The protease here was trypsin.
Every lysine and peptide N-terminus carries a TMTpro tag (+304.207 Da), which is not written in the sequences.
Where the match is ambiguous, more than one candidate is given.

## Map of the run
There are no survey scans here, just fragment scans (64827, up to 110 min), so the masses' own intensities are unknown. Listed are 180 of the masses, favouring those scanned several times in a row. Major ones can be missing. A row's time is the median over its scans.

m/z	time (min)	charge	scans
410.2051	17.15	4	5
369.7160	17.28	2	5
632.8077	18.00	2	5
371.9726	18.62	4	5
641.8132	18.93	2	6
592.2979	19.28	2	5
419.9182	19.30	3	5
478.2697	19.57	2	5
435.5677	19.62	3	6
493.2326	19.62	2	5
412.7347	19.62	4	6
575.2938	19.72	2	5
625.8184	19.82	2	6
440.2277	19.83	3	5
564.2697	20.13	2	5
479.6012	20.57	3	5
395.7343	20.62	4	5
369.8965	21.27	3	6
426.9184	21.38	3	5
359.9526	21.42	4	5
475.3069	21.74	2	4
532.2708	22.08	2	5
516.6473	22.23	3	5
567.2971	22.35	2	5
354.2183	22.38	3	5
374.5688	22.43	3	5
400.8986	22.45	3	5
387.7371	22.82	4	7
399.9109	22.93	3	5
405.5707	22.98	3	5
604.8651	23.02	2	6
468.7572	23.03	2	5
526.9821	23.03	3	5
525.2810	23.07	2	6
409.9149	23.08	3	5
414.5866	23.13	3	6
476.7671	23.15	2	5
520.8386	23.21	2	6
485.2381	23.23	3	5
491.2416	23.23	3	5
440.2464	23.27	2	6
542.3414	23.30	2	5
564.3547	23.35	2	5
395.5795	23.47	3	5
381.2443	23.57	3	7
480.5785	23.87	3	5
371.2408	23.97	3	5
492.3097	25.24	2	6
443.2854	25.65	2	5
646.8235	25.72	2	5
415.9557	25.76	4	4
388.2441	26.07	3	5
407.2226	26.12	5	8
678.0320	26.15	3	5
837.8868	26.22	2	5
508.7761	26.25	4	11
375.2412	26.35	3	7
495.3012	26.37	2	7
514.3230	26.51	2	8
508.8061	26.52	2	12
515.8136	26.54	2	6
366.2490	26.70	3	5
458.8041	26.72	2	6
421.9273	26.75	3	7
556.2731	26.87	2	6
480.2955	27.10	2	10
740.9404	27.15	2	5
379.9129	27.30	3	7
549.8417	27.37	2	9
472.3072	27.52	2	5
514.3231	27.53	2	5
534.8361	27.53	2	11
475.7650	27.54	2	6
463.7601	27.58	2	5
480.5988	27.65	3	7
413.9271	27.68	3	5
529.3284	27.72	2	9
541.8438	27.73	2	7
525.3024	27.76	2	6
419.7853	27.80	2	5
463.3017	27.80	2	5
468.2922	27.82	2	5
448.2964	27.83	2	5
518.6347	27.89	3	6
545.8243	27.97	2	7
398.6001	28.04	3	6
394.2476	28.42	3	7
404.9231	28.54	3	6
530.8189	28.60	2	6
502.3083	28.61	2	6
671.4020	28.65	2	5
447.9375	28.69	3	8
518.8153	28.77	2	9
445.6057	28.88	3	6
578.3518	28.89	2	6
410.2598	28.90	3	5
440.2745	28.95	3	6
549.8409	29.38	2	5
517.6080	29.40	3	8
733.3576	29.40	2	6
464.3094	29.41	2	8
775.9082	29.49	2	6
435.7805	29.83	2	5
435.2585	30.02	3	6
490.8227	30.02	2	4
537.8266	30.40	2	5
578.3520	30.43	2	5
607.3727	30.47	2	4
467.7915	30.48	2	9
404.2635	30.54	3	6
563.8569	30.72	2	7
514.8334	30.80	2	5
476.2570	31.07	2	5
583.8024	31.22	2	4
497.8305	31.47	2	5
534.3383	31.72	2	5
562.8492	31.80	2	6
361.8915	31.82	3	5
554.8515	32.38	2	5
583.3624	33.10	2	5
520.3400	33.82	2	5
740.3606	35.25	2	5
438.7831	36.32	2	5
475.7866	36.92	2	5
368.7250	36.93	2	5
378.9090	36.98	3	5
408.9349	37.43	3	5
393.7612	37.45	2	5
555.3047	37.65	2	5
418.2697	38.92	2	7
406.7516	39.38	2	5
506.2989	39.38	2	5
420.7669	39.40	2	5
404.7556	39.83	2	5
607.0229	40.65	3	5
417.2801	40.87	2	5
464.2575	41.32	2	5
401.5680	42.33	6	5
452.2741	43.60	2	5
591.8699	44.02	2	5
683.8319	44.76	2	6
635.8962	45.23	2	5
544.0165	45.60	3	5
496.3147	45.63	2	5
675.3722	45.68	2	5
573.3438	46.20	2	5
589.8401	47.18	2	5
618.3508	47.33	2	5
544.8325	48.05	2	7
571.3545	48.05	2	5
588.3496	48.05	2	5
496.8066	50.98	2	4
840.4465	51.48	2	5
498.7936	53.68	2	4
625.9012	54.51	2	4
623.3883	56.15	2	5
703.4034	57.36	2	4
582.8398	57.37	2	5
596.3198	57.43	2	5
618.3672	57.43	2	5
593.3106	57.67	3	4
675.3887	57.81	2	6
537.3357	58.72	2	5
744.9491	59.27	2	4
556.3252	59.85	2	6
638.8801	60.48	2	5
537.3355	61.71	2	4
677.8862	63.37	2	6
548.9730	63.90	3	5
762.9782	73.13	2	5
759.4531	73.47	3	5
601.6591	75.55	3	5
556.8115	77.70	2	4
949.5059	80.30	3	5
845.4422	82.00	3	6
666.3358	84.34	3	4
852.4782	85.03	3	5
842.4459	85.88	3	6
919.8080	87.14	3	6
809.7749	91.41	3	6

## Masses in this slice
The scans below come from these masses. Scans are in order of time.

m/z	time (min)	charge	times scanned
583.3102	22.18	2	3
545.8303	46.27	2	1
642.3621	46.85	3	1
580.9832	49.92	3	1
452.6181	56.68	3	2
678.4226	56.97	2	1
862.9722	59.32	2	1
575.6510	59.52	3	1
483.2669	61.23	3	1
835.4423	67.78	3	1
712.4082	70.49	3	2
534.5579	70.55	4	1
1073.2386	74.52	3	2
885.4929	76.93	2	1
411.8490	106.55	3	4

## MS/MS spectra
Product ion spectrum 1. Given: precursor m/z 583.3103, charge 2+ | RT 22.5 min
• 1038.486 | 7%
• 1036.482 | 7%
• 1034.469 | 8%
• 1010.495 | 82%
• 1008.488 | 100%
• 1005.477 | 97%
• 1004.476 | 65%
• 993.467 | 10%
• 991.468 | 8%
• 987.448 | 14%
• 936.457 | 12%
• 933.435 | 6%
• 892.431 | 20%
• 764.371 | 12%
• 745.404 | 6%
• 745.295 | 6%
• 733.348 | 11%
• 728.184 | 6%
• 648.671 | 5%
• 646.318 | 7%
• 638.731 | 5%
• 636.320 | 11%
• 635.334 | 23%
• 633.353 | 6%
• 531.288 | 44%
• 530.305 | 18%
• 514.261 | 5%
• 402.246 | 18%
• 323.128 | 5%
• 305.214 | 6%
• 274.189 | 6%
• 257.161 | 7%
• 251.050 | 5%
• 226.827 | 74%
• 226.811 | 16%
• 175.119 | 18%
Interpreted peaks:
mz,ion
175.119,y_1+
274.189,y_2+
402.246,y_3+
531.288,y_4+
646.318,y_5+
733.348,y_6+
635.334,b_3+
764.371,b_4+
892.431,b_5+
257.161,y_2-NH3+
514.261,y_4-NH3+
305.214,whole tag
Top hit: QSDQ[+0.9840]QVR [firm]

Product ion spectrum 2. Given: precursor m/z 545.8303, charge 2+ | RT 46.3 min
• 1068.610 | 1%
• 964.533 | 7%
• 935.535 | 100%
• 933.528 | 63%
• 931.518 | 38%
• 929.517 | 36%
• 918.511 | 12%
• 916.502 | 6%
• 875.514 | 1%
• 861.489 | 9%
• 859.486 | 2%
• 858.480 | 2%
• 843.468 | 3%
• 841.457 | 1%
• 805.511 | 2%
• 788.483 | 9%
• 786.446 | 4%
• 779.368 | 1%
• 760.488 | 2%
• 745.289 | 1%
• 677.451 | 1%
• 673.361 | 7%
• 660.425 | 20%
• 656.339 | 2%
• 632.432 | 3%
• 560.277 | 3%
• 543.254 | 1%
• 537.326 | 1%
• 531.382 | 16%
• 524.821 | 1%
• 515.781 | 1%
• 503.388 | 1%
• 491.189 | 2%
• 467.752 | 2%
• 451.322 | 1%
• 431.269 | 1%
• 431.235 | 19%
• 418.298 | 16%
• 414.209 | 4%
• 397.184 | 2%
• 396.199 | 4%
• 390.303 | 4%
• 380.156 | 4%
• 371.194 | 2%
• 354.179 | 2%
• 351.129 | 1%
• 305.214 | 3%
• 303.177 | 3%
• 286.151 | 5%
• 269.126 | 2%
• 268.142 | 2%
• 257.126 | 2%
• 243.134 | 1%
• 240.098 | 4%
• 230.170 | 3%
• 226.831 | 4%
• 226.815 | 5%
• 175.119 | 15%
Interpreted peaks: none
Top hit: no confident match

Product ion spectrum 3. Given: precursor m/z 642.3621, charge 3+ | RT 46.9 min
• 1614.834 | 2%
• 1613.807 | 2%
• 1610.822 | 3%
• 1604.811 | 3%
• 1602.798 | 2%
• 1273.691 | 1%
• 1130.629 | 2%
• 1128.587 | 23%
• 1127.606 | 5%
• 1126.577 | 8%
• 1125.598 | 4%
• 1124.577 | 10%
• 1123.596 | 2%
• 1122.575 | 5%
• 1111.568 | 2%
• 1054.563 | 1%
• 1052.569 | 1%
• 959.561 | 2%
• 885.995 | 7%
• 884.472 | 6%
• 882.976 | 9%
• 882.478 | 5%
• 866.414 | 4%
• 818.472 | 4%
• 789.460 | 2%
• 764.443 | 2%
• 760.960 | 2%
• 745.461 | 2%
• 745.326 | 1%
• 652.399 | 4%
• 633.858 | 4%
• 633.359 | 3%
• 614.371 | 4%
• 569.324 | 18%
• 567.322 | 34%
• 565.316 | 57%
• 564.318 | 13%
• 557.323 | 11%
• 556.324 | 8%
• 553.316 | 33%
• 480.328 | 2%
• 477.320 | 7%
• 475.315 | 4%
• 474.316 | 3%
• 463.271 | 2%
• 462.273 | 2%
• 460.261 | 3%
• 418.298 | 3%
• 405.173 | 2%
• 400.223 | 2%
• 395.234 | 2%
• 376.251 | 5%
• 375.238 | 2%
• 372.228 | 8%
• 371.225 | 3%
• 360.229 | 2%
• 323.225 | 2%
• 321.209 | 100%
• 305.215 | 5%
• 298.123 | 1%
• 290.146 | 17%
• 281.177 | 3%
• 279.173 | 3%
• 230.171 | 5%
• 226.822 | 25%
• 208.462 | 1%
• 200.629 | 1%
Interpreted peaks:
mz,ion
290.146,y_2+
405.173,y_3+
1273.691,y_8+
376.251,b_1+
652.399,b_3+
789.460,b_4+
395.234,b_4++
959.561,b_6+
760.960,b_8++
818.472,b_9++
305.215,whole tag
Top hit: AYIHAVEKN[+0.9840]DR [tentative]

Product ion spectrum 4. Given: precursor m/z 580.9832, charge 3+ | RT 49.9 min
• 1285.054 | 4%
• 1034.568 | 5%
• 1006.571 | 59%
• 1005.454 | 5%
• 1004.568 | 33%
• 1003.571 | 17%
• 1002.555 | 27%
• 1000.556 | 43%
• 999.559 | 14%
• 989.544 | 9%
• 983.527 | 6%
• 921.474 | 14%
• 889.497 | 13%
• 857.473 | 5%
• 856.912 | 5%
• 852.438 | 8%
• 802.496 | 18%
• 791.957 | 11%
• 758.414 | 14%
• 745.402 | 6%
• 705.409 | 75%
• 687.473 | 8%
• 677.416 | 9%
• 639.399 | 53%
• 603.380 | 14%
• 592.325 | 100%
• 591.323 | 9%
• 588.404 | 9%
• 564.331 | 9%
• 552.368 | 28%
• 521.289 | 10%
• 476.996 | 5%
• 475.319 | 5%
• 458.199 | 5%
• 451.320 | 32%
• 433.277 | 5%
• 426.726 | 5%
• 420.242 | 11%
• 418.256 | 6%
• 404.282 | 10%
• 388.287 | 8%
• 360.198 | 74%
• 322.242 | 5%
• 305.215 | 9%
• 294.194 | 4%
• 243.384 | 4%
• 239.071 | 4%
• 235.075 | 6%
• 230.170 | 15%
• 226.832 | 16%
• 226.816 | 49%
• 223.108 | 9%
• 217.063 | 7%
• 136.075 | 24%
Interpreted peaks:
mz,ion
451.320,y_1+
552.368,y_2+
639.399,y_3+
889.497,y_5+
420.242,b_1+
521.289,b_2+
592.325,b_3+
705.409,b_4+
852.438,b_5+
921.474,b_6-H2O+
564.331,a_3+
677.416,a_4+
136.075,imm Y
305.215,whole tag
Top hit: DTAIM[+15.9949]SYSTK [firm]
Likely interfering peptide: VALVDGQR, charge 2, m/z 581.35; its peaks: y_3+ 360.198, b_2+ 475.319, b_3+ 588.404, b_4+ 687.473, y_7+ 758.414, b_5+ 802.496

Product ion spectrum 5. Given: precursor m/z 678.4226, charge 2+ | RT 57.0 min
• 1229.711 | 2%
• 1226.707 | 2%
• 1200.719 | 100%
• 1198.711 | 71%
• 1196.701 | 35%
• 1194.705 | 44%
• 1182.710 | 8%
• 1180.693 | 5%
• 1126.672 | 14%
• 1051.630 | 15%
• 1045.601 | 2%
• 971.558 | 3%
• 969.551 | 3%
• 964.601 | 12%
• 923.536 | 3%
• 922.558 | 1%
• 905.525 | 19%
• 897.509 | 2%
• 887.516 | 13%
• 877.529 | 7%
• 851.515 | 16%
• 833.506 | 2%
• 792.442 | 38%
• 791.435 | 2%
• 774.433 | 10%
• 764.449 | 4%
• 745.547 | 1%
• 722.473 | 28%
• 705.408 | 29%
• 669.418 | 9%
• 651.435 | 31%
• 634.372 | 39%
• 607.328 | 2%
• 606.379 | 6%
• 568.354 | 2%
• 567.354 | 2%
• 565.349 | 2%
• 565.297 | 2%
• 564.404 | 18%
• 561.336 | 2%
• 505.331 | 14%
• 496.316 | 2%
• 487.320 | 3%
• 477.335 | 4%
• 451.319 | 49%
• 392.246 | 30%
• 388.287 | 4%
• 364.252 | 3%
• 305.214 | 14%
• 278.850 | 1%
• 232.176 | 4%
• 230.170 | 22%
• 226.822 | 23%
Interpreted peaks:
mz,ion
451.319,y_1+
564.404,y_2+
651.435,y_3+
722.473,y_4+
851.515,y_5+
964.601,y_6+
392.246,b_1+
505.331,b_2+
634.372,b_3+
705.408,b_4+
792.442,b_5+
905.525,b_6+
833.506,y_5-H2O+
487.320,b_2-H2O+
774.433,b_5-H2O+
887.516,b_6-H2O+
364.252,a_1+
477.335,a_2+
606.379,a_3+
764.449,a_5+
877.529,a_6+
669.418,parent-H2O++
305.214,whole tag
Top hit: SLEASIK [firm]

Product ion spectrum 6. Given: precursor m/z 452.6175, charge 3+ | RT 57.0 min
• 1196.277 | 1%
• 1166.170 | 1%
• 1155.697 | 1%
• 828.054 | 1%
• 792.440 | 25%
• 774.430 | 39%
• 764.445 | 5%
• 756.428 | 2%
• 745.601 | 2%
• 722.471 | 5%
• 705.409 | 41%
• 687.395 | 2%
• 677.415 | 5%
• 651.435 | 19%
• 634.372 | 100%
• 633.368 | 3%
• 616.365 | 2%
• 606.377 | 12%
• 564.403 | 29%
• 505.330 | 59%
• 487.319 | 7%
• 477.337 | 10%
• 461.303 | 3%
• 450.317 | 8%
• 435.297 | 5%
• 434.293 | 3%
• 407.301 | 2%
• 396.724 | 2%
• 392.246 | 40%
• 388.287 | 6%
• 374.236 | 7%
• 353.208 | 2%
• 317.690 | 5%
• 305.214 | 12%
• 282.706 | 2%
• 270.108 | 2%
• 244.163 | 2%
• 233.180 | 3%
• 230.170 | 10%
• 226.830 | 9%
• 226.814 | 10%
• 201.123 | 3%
Same neutral mass as scan 5, in a different charge state and at about the same time. Shared peaks include scan 5's b_1+, b_2+, b_3+, b_4+, b_5+, y_2+, y_3+ and y_4+.
Interpreted peaks:
mz,ion
564.403,y_2+
282.706,y_2++
651.435,y_3+
722.471,y_4+
392.246,b_1+
505.330,b_2+
634.372,b_3+
705.409,b_4+
792.440,b_5+
434.293,y_1-NH3+
487.319,b_2-H2O+
616.365,b_3-H2O+
687.395,b_4-H2O+
774.430,b_5-H2O+
477.337,a_2+
606.377,a_3+
677.415,a_4+
764.445,a_5+
201.123,int SI
305.214,whole tag
Top hit: SLEASIK [good]

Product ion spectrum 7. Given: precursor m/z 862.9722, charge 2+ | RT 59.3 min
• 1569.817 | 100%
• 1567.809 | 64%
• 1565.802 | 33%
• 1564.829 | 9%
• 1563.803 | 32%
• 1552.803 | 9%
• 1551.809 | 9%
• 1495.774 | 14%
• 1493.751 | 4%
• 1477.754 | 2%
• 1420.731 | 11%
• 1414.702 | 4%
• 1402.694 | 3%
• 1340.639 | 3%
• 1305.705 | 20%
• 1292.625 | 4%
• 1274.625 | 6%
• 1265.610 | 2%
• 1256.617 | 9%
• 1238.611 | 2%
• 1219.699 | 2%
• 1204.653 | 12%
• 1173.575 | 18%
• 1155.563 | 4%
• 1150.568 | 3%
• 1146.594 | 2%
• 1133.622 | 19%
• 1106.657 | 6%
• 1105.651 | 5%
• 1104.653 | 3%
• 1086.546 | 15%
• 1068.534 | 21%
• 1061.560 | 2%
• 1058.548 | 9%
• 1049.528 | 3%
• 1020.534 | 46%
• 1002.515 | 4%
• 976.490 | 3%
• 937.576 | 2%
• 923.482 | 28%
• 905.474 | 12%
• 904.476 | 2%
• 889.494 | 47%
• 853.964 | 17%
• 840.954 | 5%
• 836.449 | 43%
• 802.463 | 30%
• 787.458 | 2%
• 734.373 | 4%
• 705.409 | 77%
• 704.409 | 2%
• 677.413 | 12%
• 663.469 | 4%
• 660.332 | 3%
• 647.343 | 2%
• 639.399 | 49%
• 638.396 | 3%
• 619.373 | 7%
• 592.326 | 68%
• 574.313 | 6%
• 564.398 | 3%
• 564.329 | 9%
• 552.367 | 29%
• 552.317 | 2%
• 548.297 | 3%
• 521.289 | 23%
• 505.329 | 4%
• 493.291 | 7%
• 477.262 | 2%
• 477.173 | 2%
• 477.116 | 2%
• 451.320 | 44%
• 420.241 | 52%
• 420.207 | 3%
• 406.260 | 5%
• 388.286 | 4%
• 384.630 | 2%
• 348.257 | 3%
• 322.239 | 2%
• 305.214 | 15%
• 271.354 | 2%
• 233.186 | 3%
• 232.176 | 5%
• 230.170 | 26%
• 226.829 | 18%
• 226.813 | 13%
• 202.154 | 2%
Against scan 4, this peptide measures about 16.00 Da lighter. Shared peaks include that scan's b_1+, b_2+, b_3+, b_4+, y_1+, y_2+, y_3+ and y_5+. Shifted by that mass: scan 4's b_5+ to 836.449.
Interpreted peaks:
mz,ion
451.320,y_1+
552.367,y_2+
639.399,y_3+
802.463,y_4+
889.494,y_5+
1020.534,y_6+
1133.622,y_7+
1204.653,y_8+
1305.705,y_9+
420.241,b_1+
521.289,b_2+
592.326,b_3+
705.409,b_4+
836.449,b_5+
923.482,b_6+
1086.546,b_7+
1173.575,b_8+
1274.625,b_9+
1002.515,y_6-H2O+
574.313,b_3-H2O+
905.474,b_6-H2O+
1068.534,b_7-H2O+
1155.563,b_8-H2O+
1256.617,b_9-H2O+
493.291,a_2+
564.329,a_3+
677.413,a_4+
1058.548,a_7+
853.964,parent-H2O++
305.214,whole tag
Top hit: DTAIMSYSTK [firm]

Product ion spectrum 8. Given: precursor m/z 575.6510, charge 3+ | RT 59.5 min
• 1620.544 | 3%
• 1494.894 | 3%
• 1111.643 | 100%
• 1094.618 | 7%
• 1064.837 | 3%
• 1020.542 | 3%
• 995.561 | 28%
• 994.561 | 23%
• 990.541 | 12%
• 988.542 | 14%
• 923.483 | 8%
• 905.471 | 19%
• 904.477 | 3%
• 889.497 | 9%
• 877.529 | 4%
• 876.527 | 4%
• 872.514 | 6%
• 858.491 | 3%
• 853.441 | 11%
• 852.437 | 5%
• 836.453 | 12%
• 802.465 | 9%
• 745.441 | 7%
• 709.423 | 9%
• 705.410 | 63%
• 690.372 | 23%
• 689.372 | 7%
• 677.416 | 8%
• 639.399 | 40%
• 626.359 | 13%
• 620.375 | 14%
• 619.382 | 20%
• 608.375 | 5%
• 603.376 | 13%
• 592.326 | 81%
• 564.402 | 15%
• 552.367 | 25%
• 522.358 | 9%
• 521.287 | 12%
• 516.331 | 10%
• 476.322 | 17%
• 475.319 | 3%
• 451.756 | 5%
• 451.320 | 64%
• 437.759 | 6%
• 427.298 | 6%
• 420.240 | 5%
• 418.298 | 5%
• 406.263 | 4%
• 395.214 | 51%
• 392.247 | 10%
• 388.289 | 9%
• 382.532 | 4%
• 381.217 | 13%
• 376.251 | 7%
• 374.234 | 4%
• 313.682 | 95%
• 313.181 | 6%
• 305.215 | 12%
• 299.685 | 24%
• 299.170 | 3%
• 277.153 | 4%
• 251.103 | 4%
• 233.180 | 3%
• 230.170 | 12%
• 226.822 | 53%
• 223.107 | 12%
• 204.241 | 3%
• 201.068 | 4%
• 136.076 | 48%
The same neutral mass as scan 7, at another charge and at about the same time. The peaks in common include that scan's b_5+, b_6+, y_1+, y_2+, y_3+, y_4+, y_5+ and y_6+.
Interpreted peaks:
mz,ion
451.320,y_1+
552.367,y_2+
639.399,y_3+
802.465,y_4+
889.497,y_5+
1020.542,y_6+
420.240,b_1+
521.287,b_2+
592.326,b_3+
705.410,b_4+
836.453,b_5+
923.483,b_6+
905.471,b_6-H2O+
392.247,a_1+
677.416,a_4+
136.076,imm Y
305.215,whole tag
Top hit: DTAIMSYSTK [firm]

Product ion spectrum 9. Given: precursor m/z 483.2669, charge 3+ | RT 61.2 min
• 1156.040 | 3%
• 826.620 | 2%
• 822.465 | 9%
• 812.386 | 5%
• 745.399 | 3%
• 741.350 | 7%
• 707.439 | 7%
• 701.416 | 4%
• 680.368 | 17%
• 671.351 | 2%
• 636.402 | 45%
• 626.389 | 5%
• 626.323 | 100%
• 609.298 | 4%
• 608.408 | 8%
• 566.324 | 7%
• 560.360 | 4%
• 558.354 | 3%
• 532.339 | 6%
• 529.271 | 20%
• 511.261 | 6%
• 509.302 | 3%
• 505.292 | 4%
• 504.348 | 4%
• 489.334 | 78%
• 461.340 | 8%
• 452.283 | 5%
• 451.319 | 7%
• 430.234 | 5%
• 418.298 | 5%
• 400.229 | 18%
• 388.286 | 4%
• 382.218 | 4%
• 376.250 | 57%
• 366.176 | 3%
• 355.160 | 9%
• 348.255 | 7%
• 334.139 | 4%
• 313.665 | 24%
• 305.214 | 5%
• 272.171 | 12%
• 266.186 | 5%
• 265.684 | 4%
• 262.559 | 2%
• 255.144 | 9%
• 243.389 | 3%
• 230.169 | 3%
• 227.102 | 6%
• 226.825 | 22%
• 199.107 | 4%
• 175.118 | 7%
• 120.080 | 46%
Interpreted peaks:
mz,ion
175.118,y_1+
272.171,y_2+
400.229,y_3+
529.271,y_4+
626.323,y_5+
313.665,y_5++
741.350,y_6+
812.386,y_7+
376.250,b_1+
489.334,b_2+
636.402,b_3+
707.439,b_4+
822.465,b_5+
255.144,y_2-NH3+
382.218,y_3-H2O+
511.261,y_4-H2O+
609.298,y_5-NH3+
348.255,a_1+
461.340,a_2+
608.408,a_3+
199.107,int PE-CO
227.102,int PE
334.139,int FAD
355.160,int PEQ
120.080,imm F
305.214,whole tag
Top hit: ALFADPEQPR [firm]

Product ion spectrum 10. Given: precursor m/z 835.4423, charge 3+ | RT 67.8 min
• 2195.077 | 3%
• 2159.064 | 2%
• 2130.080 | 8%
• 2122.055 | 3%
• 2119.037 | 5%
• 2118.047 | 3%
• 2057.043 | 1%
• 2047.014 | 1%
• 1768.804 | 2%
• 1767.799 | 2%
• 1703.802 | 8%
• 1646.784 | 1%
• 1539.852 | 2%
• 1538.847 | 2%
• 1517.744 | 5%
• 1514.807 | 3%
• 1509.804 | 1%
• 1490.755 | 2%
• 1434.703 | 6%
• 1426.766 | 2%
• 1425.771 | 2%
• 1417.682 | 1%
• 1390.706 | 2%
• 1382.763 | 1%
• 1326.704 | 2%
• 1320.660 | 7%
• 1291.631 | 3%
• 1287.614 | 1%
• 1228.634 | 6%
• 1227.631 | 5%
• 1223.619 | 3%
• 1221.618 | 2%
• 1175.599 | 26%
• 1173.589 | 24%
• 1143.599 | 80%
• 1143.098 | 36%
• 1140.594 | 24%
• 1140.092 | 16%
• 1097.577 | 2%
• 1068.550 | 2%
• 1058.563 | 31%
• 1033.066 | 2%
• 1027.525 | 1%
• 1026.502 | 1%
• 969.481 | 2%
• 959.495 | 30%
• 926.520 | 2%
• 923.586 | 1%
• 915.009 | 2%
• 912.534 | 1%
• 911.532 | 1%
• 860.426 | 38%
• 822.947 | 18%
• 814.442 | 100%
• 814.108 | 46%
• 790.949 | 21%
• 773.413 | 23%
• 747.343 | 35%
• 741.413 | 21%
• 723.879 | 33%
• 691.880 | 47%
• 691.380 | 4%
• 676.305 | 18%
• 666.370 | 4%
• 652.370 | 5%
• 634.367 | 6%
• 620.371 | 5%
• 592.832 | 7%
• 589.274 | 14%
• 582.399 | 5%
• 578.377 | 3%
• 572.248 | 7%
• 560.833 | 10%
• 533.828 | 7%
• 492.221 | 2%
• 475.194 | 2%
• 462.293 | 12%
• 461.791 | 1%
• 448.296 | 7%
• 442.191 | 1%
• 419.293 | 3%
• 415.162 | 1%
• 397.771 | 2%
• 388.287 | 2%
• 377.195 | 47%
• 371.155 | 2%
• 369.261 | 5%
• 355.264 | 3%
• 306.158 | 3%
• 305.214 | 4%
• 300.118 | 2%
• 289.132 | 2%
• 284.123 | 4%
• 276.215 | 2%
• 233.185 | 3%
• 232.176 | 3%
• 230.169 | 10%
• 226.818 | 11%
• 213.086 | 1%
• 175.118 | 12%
Interpreted peaks:
mz,ion
175.118,y_1+
306.158,y_2+
377.195,y_3+
492.221,y_4+
589.274,y_5+
676.305,y_6+
747.343,y_7+
860.426,y_8+
959.495,y_9+
1058.563,y_10+
1173.589,y_11+
1320.660,y_12+
1434.703,y_13+
1767.799,y_16+
369.261,b_1++
397.771,b_2++
923.586,b_3+
462.293,b_3++
592.832,b_5++
666.370,b_6++
723.879,b_7++
773.413,b_8++
822.947,b_9++
915.009,b_11++
289.132,y_2-NH3+
475.194,y_4-NH3+
572.248,y_5-NH3+
1417.682,y_13-NH3+
1517.744,y_14-CH4SO+
1646.784,y_15-CH4SO+
1703.802,y_16-CH4SO+
814.108,parent-CH4SO+++
213.086,int PD
284.123,int PDA
300.118,int SPD
371.155,int ASPD
415.162,int PDAM
305.214,whole tag
814.442,parent-CH4SO+++ isotope
1768.804,y_16+ isotope
Top hit: KGEM[+15.9949]NFDVVIASPDAMR [firm]

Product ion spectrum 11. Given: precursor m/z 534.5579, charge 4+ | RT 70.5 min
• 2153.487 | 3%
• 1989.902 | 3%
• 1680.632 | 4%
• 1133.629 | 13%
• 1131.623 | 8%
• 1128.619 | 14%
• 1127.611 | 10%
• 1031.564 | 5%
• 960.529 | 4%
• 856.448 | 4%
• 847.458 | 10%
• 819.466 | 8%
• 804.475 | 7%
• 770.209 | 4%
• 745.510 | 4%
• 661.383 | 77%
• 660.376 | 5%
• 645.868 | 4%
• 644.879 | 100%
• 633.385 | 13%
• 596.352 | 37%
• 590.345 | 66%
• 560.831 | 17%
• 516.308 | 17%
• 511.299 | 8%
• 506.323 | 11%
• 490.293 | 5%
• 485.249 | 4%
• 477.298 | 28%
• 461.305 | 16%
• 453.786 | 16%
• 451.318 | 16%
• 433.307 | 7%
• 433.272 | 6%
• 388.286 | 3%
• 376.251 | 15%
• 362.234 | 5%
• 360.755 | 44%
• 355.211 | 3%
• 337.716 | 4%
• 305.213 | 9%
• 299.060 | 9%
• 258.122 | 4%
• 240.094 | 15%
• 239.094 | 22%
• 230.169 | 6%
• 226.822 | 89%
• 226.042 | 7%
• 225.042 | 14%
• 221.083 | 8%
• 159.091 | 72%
Interpreted peaks:
mz,ion
451.318,y_1+
360.755,y_3++
453.786,y_5++
511.299,y_6++
560.831,y_7++
596.352,y_8++
644.879,y_9++
362.234,b_1+
461.305,b_2+
590.345,b_3+
661.383,b_4+
847.458,b_5+
433.307,a_2+
633.385,a_4+
819.466,a_5+
258.122,int AW
159.091,imm W
305.213,whole tag
Top hit: GVEAWPAVDADLRK [firm]

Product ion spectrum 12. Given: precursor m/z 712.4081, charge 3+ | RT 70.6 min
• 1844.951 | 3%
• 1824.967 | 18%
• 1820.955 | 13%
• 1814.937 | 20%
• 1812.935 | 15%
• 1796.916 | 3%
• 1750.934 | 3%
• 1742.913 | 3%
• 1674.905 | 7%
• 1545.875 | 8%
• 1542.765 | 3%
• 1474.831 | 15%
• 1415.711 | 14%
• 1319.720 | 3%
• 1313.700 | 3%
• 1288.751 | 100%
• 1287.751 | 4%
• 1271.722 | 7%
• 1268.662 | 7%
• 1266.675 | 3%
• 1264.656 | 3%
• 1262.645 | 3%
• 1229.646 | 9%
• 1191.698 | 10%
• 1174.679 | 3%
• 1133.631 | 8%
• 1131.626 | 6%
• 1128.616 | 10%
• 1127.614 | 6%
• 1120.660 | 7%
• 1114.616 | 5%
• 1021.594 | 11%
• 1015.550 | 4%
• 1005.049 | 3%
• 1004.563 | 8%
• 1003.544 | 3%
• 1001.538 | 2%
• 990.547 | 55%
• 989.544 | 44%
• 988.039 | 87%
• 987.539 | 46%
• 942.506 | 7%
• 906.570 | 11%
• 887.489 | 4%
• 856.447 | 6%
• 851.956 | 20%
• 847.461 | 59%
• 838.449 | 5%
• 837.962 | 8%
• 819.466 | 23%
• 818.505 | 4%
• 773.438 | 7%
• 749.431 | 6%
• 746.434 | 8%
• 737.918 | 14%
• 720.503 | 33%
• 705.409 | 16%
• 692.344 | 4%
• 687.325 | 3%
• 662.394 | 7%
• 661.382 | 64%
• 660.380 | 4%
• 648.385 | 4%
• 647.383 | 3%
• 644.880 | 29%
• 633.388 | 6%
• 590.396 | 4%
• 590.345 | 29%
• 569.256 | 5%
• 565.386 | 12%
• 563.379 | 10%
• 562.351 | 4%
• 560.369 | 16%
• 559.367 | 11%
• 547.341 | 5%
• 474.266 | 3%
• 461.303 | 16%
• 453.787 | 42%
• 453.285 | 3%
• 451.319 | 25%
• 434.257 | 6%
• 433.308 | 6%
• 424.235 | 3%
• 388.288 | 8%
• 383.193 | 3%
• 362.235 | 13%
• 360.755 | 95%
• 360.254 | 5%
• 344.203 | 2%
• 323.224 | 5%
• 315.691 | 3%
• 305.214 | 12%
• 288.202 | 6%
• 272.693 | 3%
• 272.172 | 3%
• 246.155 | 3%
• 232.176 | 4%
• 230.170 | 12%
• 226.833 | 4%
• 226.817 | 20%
Same neutral mass as scan 11, at another charge and at about the same time. Shared peaks include that scan's b_2+, b_3+, b_4+, b_5+, y_1+, y_3++, y_5++ and y_9++.
Interpreted peaks:
mz,ion
451.319,y_1+
720.503,y_3+
360.755,y_3++
906.570,y_5+
453.787,y_5++
1021.594,y_6+
1120.660,y_7+
1191.698,y_8+
1288.751,y_9+
644.880,y_9++
1474.831,y_10+
737.918,y_10++
1545.875,y_11+
773.438,y_11++
1674.905,y_12+
837.962,y_12++
887.489,y_13++
362.235,b_1+
461.303,b_2+
590.345,b_3+
661.382,b_4+
847.461,b_5+
1015.550,b_7+
1114.616,b_8+
1229.646,b_9+
1415.711,b_11+
590.396,y_2-NH3+
818.505,y_4-NH3+
1004.563,y_6-NH3+
1174.679,y_8-NH3+
1271.722,y_9-NH3+
433.308,a_2+
562.351,a_3+
633.388,a_4+
819.466,a_5+
383.193,int PAVD
569.256,int PAVDAD
305.214,whole tag
Top hit: GVEAWPAVDADLRK [firm]

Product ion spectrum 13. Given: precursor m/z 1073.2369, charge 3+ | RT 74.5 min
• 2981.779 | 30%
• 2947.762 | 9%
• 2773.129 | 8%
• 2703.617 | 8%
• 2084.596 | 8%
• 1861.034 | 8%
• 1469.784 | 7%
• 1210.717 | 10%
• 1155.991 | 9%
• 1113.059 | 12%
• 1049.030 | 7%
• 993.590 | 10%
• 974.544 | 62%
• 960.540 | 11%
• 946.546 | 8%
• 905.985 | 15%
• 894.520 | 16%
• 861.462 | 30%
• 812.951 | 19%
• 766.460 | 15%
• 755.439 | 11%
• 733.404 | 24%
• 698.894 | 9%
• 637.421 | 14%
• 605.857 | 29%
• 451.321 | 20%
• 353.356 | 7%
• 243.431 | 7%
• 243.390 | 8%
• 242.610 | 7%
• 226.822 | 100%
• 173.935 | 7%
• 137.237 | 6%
Interpreted peaks:
mz,ion
451.321,y_1+
637.421,y_3+
766.460,y_4+
894.520,y_5+
993.590,y_6+
1210.717,b_5+
605.857,b_5++
698.894,b_6++
755.439,b_7++
812.951,b_8++
905.985,b_10++
1049.030,b_13++
1113.059,b_14++
Top hit: MKNIDWLDGEGNDQVQESVK [firm]

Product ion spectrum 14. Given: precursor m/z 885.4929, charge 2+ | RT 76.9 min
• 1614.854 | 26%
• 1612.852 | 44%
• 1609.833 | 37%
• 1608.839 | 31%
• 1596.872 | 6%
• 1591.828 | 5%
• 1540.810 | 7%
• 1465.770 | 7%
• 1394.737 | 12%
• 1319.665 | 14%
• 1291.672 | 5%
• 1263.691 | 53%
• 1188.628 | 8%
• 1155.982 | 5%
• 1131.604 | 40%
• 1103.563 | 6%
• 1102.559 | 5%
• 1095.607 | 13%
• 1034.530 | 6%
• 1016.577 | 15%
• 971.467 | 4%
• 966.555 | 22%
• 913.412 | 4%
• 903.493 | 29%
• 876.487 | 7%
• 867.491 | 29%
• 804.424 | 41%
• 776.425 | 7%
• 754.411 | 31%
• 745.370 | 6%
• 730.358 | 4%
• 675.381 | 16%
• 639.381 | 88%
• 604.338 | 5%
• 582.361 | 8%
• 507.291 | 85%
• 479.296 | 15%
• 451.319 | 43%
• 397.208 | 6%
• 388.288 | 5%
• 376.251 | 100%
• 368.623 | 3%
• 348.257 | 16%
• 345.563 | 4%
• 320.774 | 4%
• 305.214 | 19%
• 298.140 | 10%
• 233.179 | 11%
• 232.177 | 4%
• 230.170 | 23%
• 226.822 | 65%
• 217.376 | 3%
Interpreted peaks:
mz,ion
451.319,y_1+
582.361,y_2+
639.381,y_3+
754.411,y_4+
867.491,y_5+
966.555,y_6+
1095.607,y_7+
1263.691,y_9+
1394.737,y_10+
376.251,b_1+
507.291,b_2+
675.381,b_4+
804.424,b_5+
903.493,b_6+
1016.577,b_7+
1131.604,b_8+
1188.628,b_9+
1319.665,b_10+
348.257,a_1+
479.296,a_2+
776.425,a_5+
1291.672,a_10+
876.487,parent-H2O++
298.140,int PAE
397.208,int PAEV
305.214,whole tag
Top hit: AMPAEVLDGMK [firm]

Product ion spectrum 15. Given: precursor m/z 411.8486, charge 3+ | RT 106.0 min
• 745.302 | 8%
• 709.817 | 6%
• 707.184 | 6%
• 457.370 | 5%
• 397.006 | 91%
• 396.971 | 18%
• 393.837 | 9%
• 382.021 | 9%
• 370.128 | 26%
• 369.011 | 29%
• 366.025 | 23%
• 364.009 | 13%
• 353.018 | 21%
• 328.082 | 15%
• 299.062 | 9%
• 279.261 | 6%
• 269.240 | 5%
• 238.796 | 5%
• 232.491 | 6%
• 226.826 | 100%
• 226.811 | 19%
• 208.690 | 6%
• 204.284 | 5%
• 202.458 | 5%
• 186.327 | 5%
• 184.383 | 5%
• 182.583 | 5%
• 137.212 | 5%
Interpreted peaks: none
Top hit: no reliable match

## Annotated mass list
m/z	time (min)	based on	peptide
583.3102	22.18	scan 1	QSDQ[+0.9840]QVR
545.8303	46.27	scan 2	unassigned
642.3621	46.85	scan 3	AYIHAVEKN[+0.9840]DR (uncertain)
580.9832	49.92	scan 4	DTAIM[+15.9949]SYSTK
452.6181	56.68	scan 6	SLEASIK
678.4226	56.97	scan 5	SLEASIK
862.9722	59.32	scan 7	DTAIMSYSTK
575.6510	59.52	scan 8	DTAIMSYSTK
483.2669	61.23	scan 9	ALFADPEQPR
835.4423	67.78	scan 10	KGEM[+15.9949]NFDVVIASPDAMR
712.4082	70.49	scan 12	GVEAWPAVDADLRK
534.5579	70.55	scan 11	GVEAWPAVDADLRK
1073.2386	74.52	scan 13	MKNIDWLDGEGNDQVQESVK
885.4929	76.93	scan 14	AMPAEVLDGMK
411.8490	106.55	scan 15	unassigned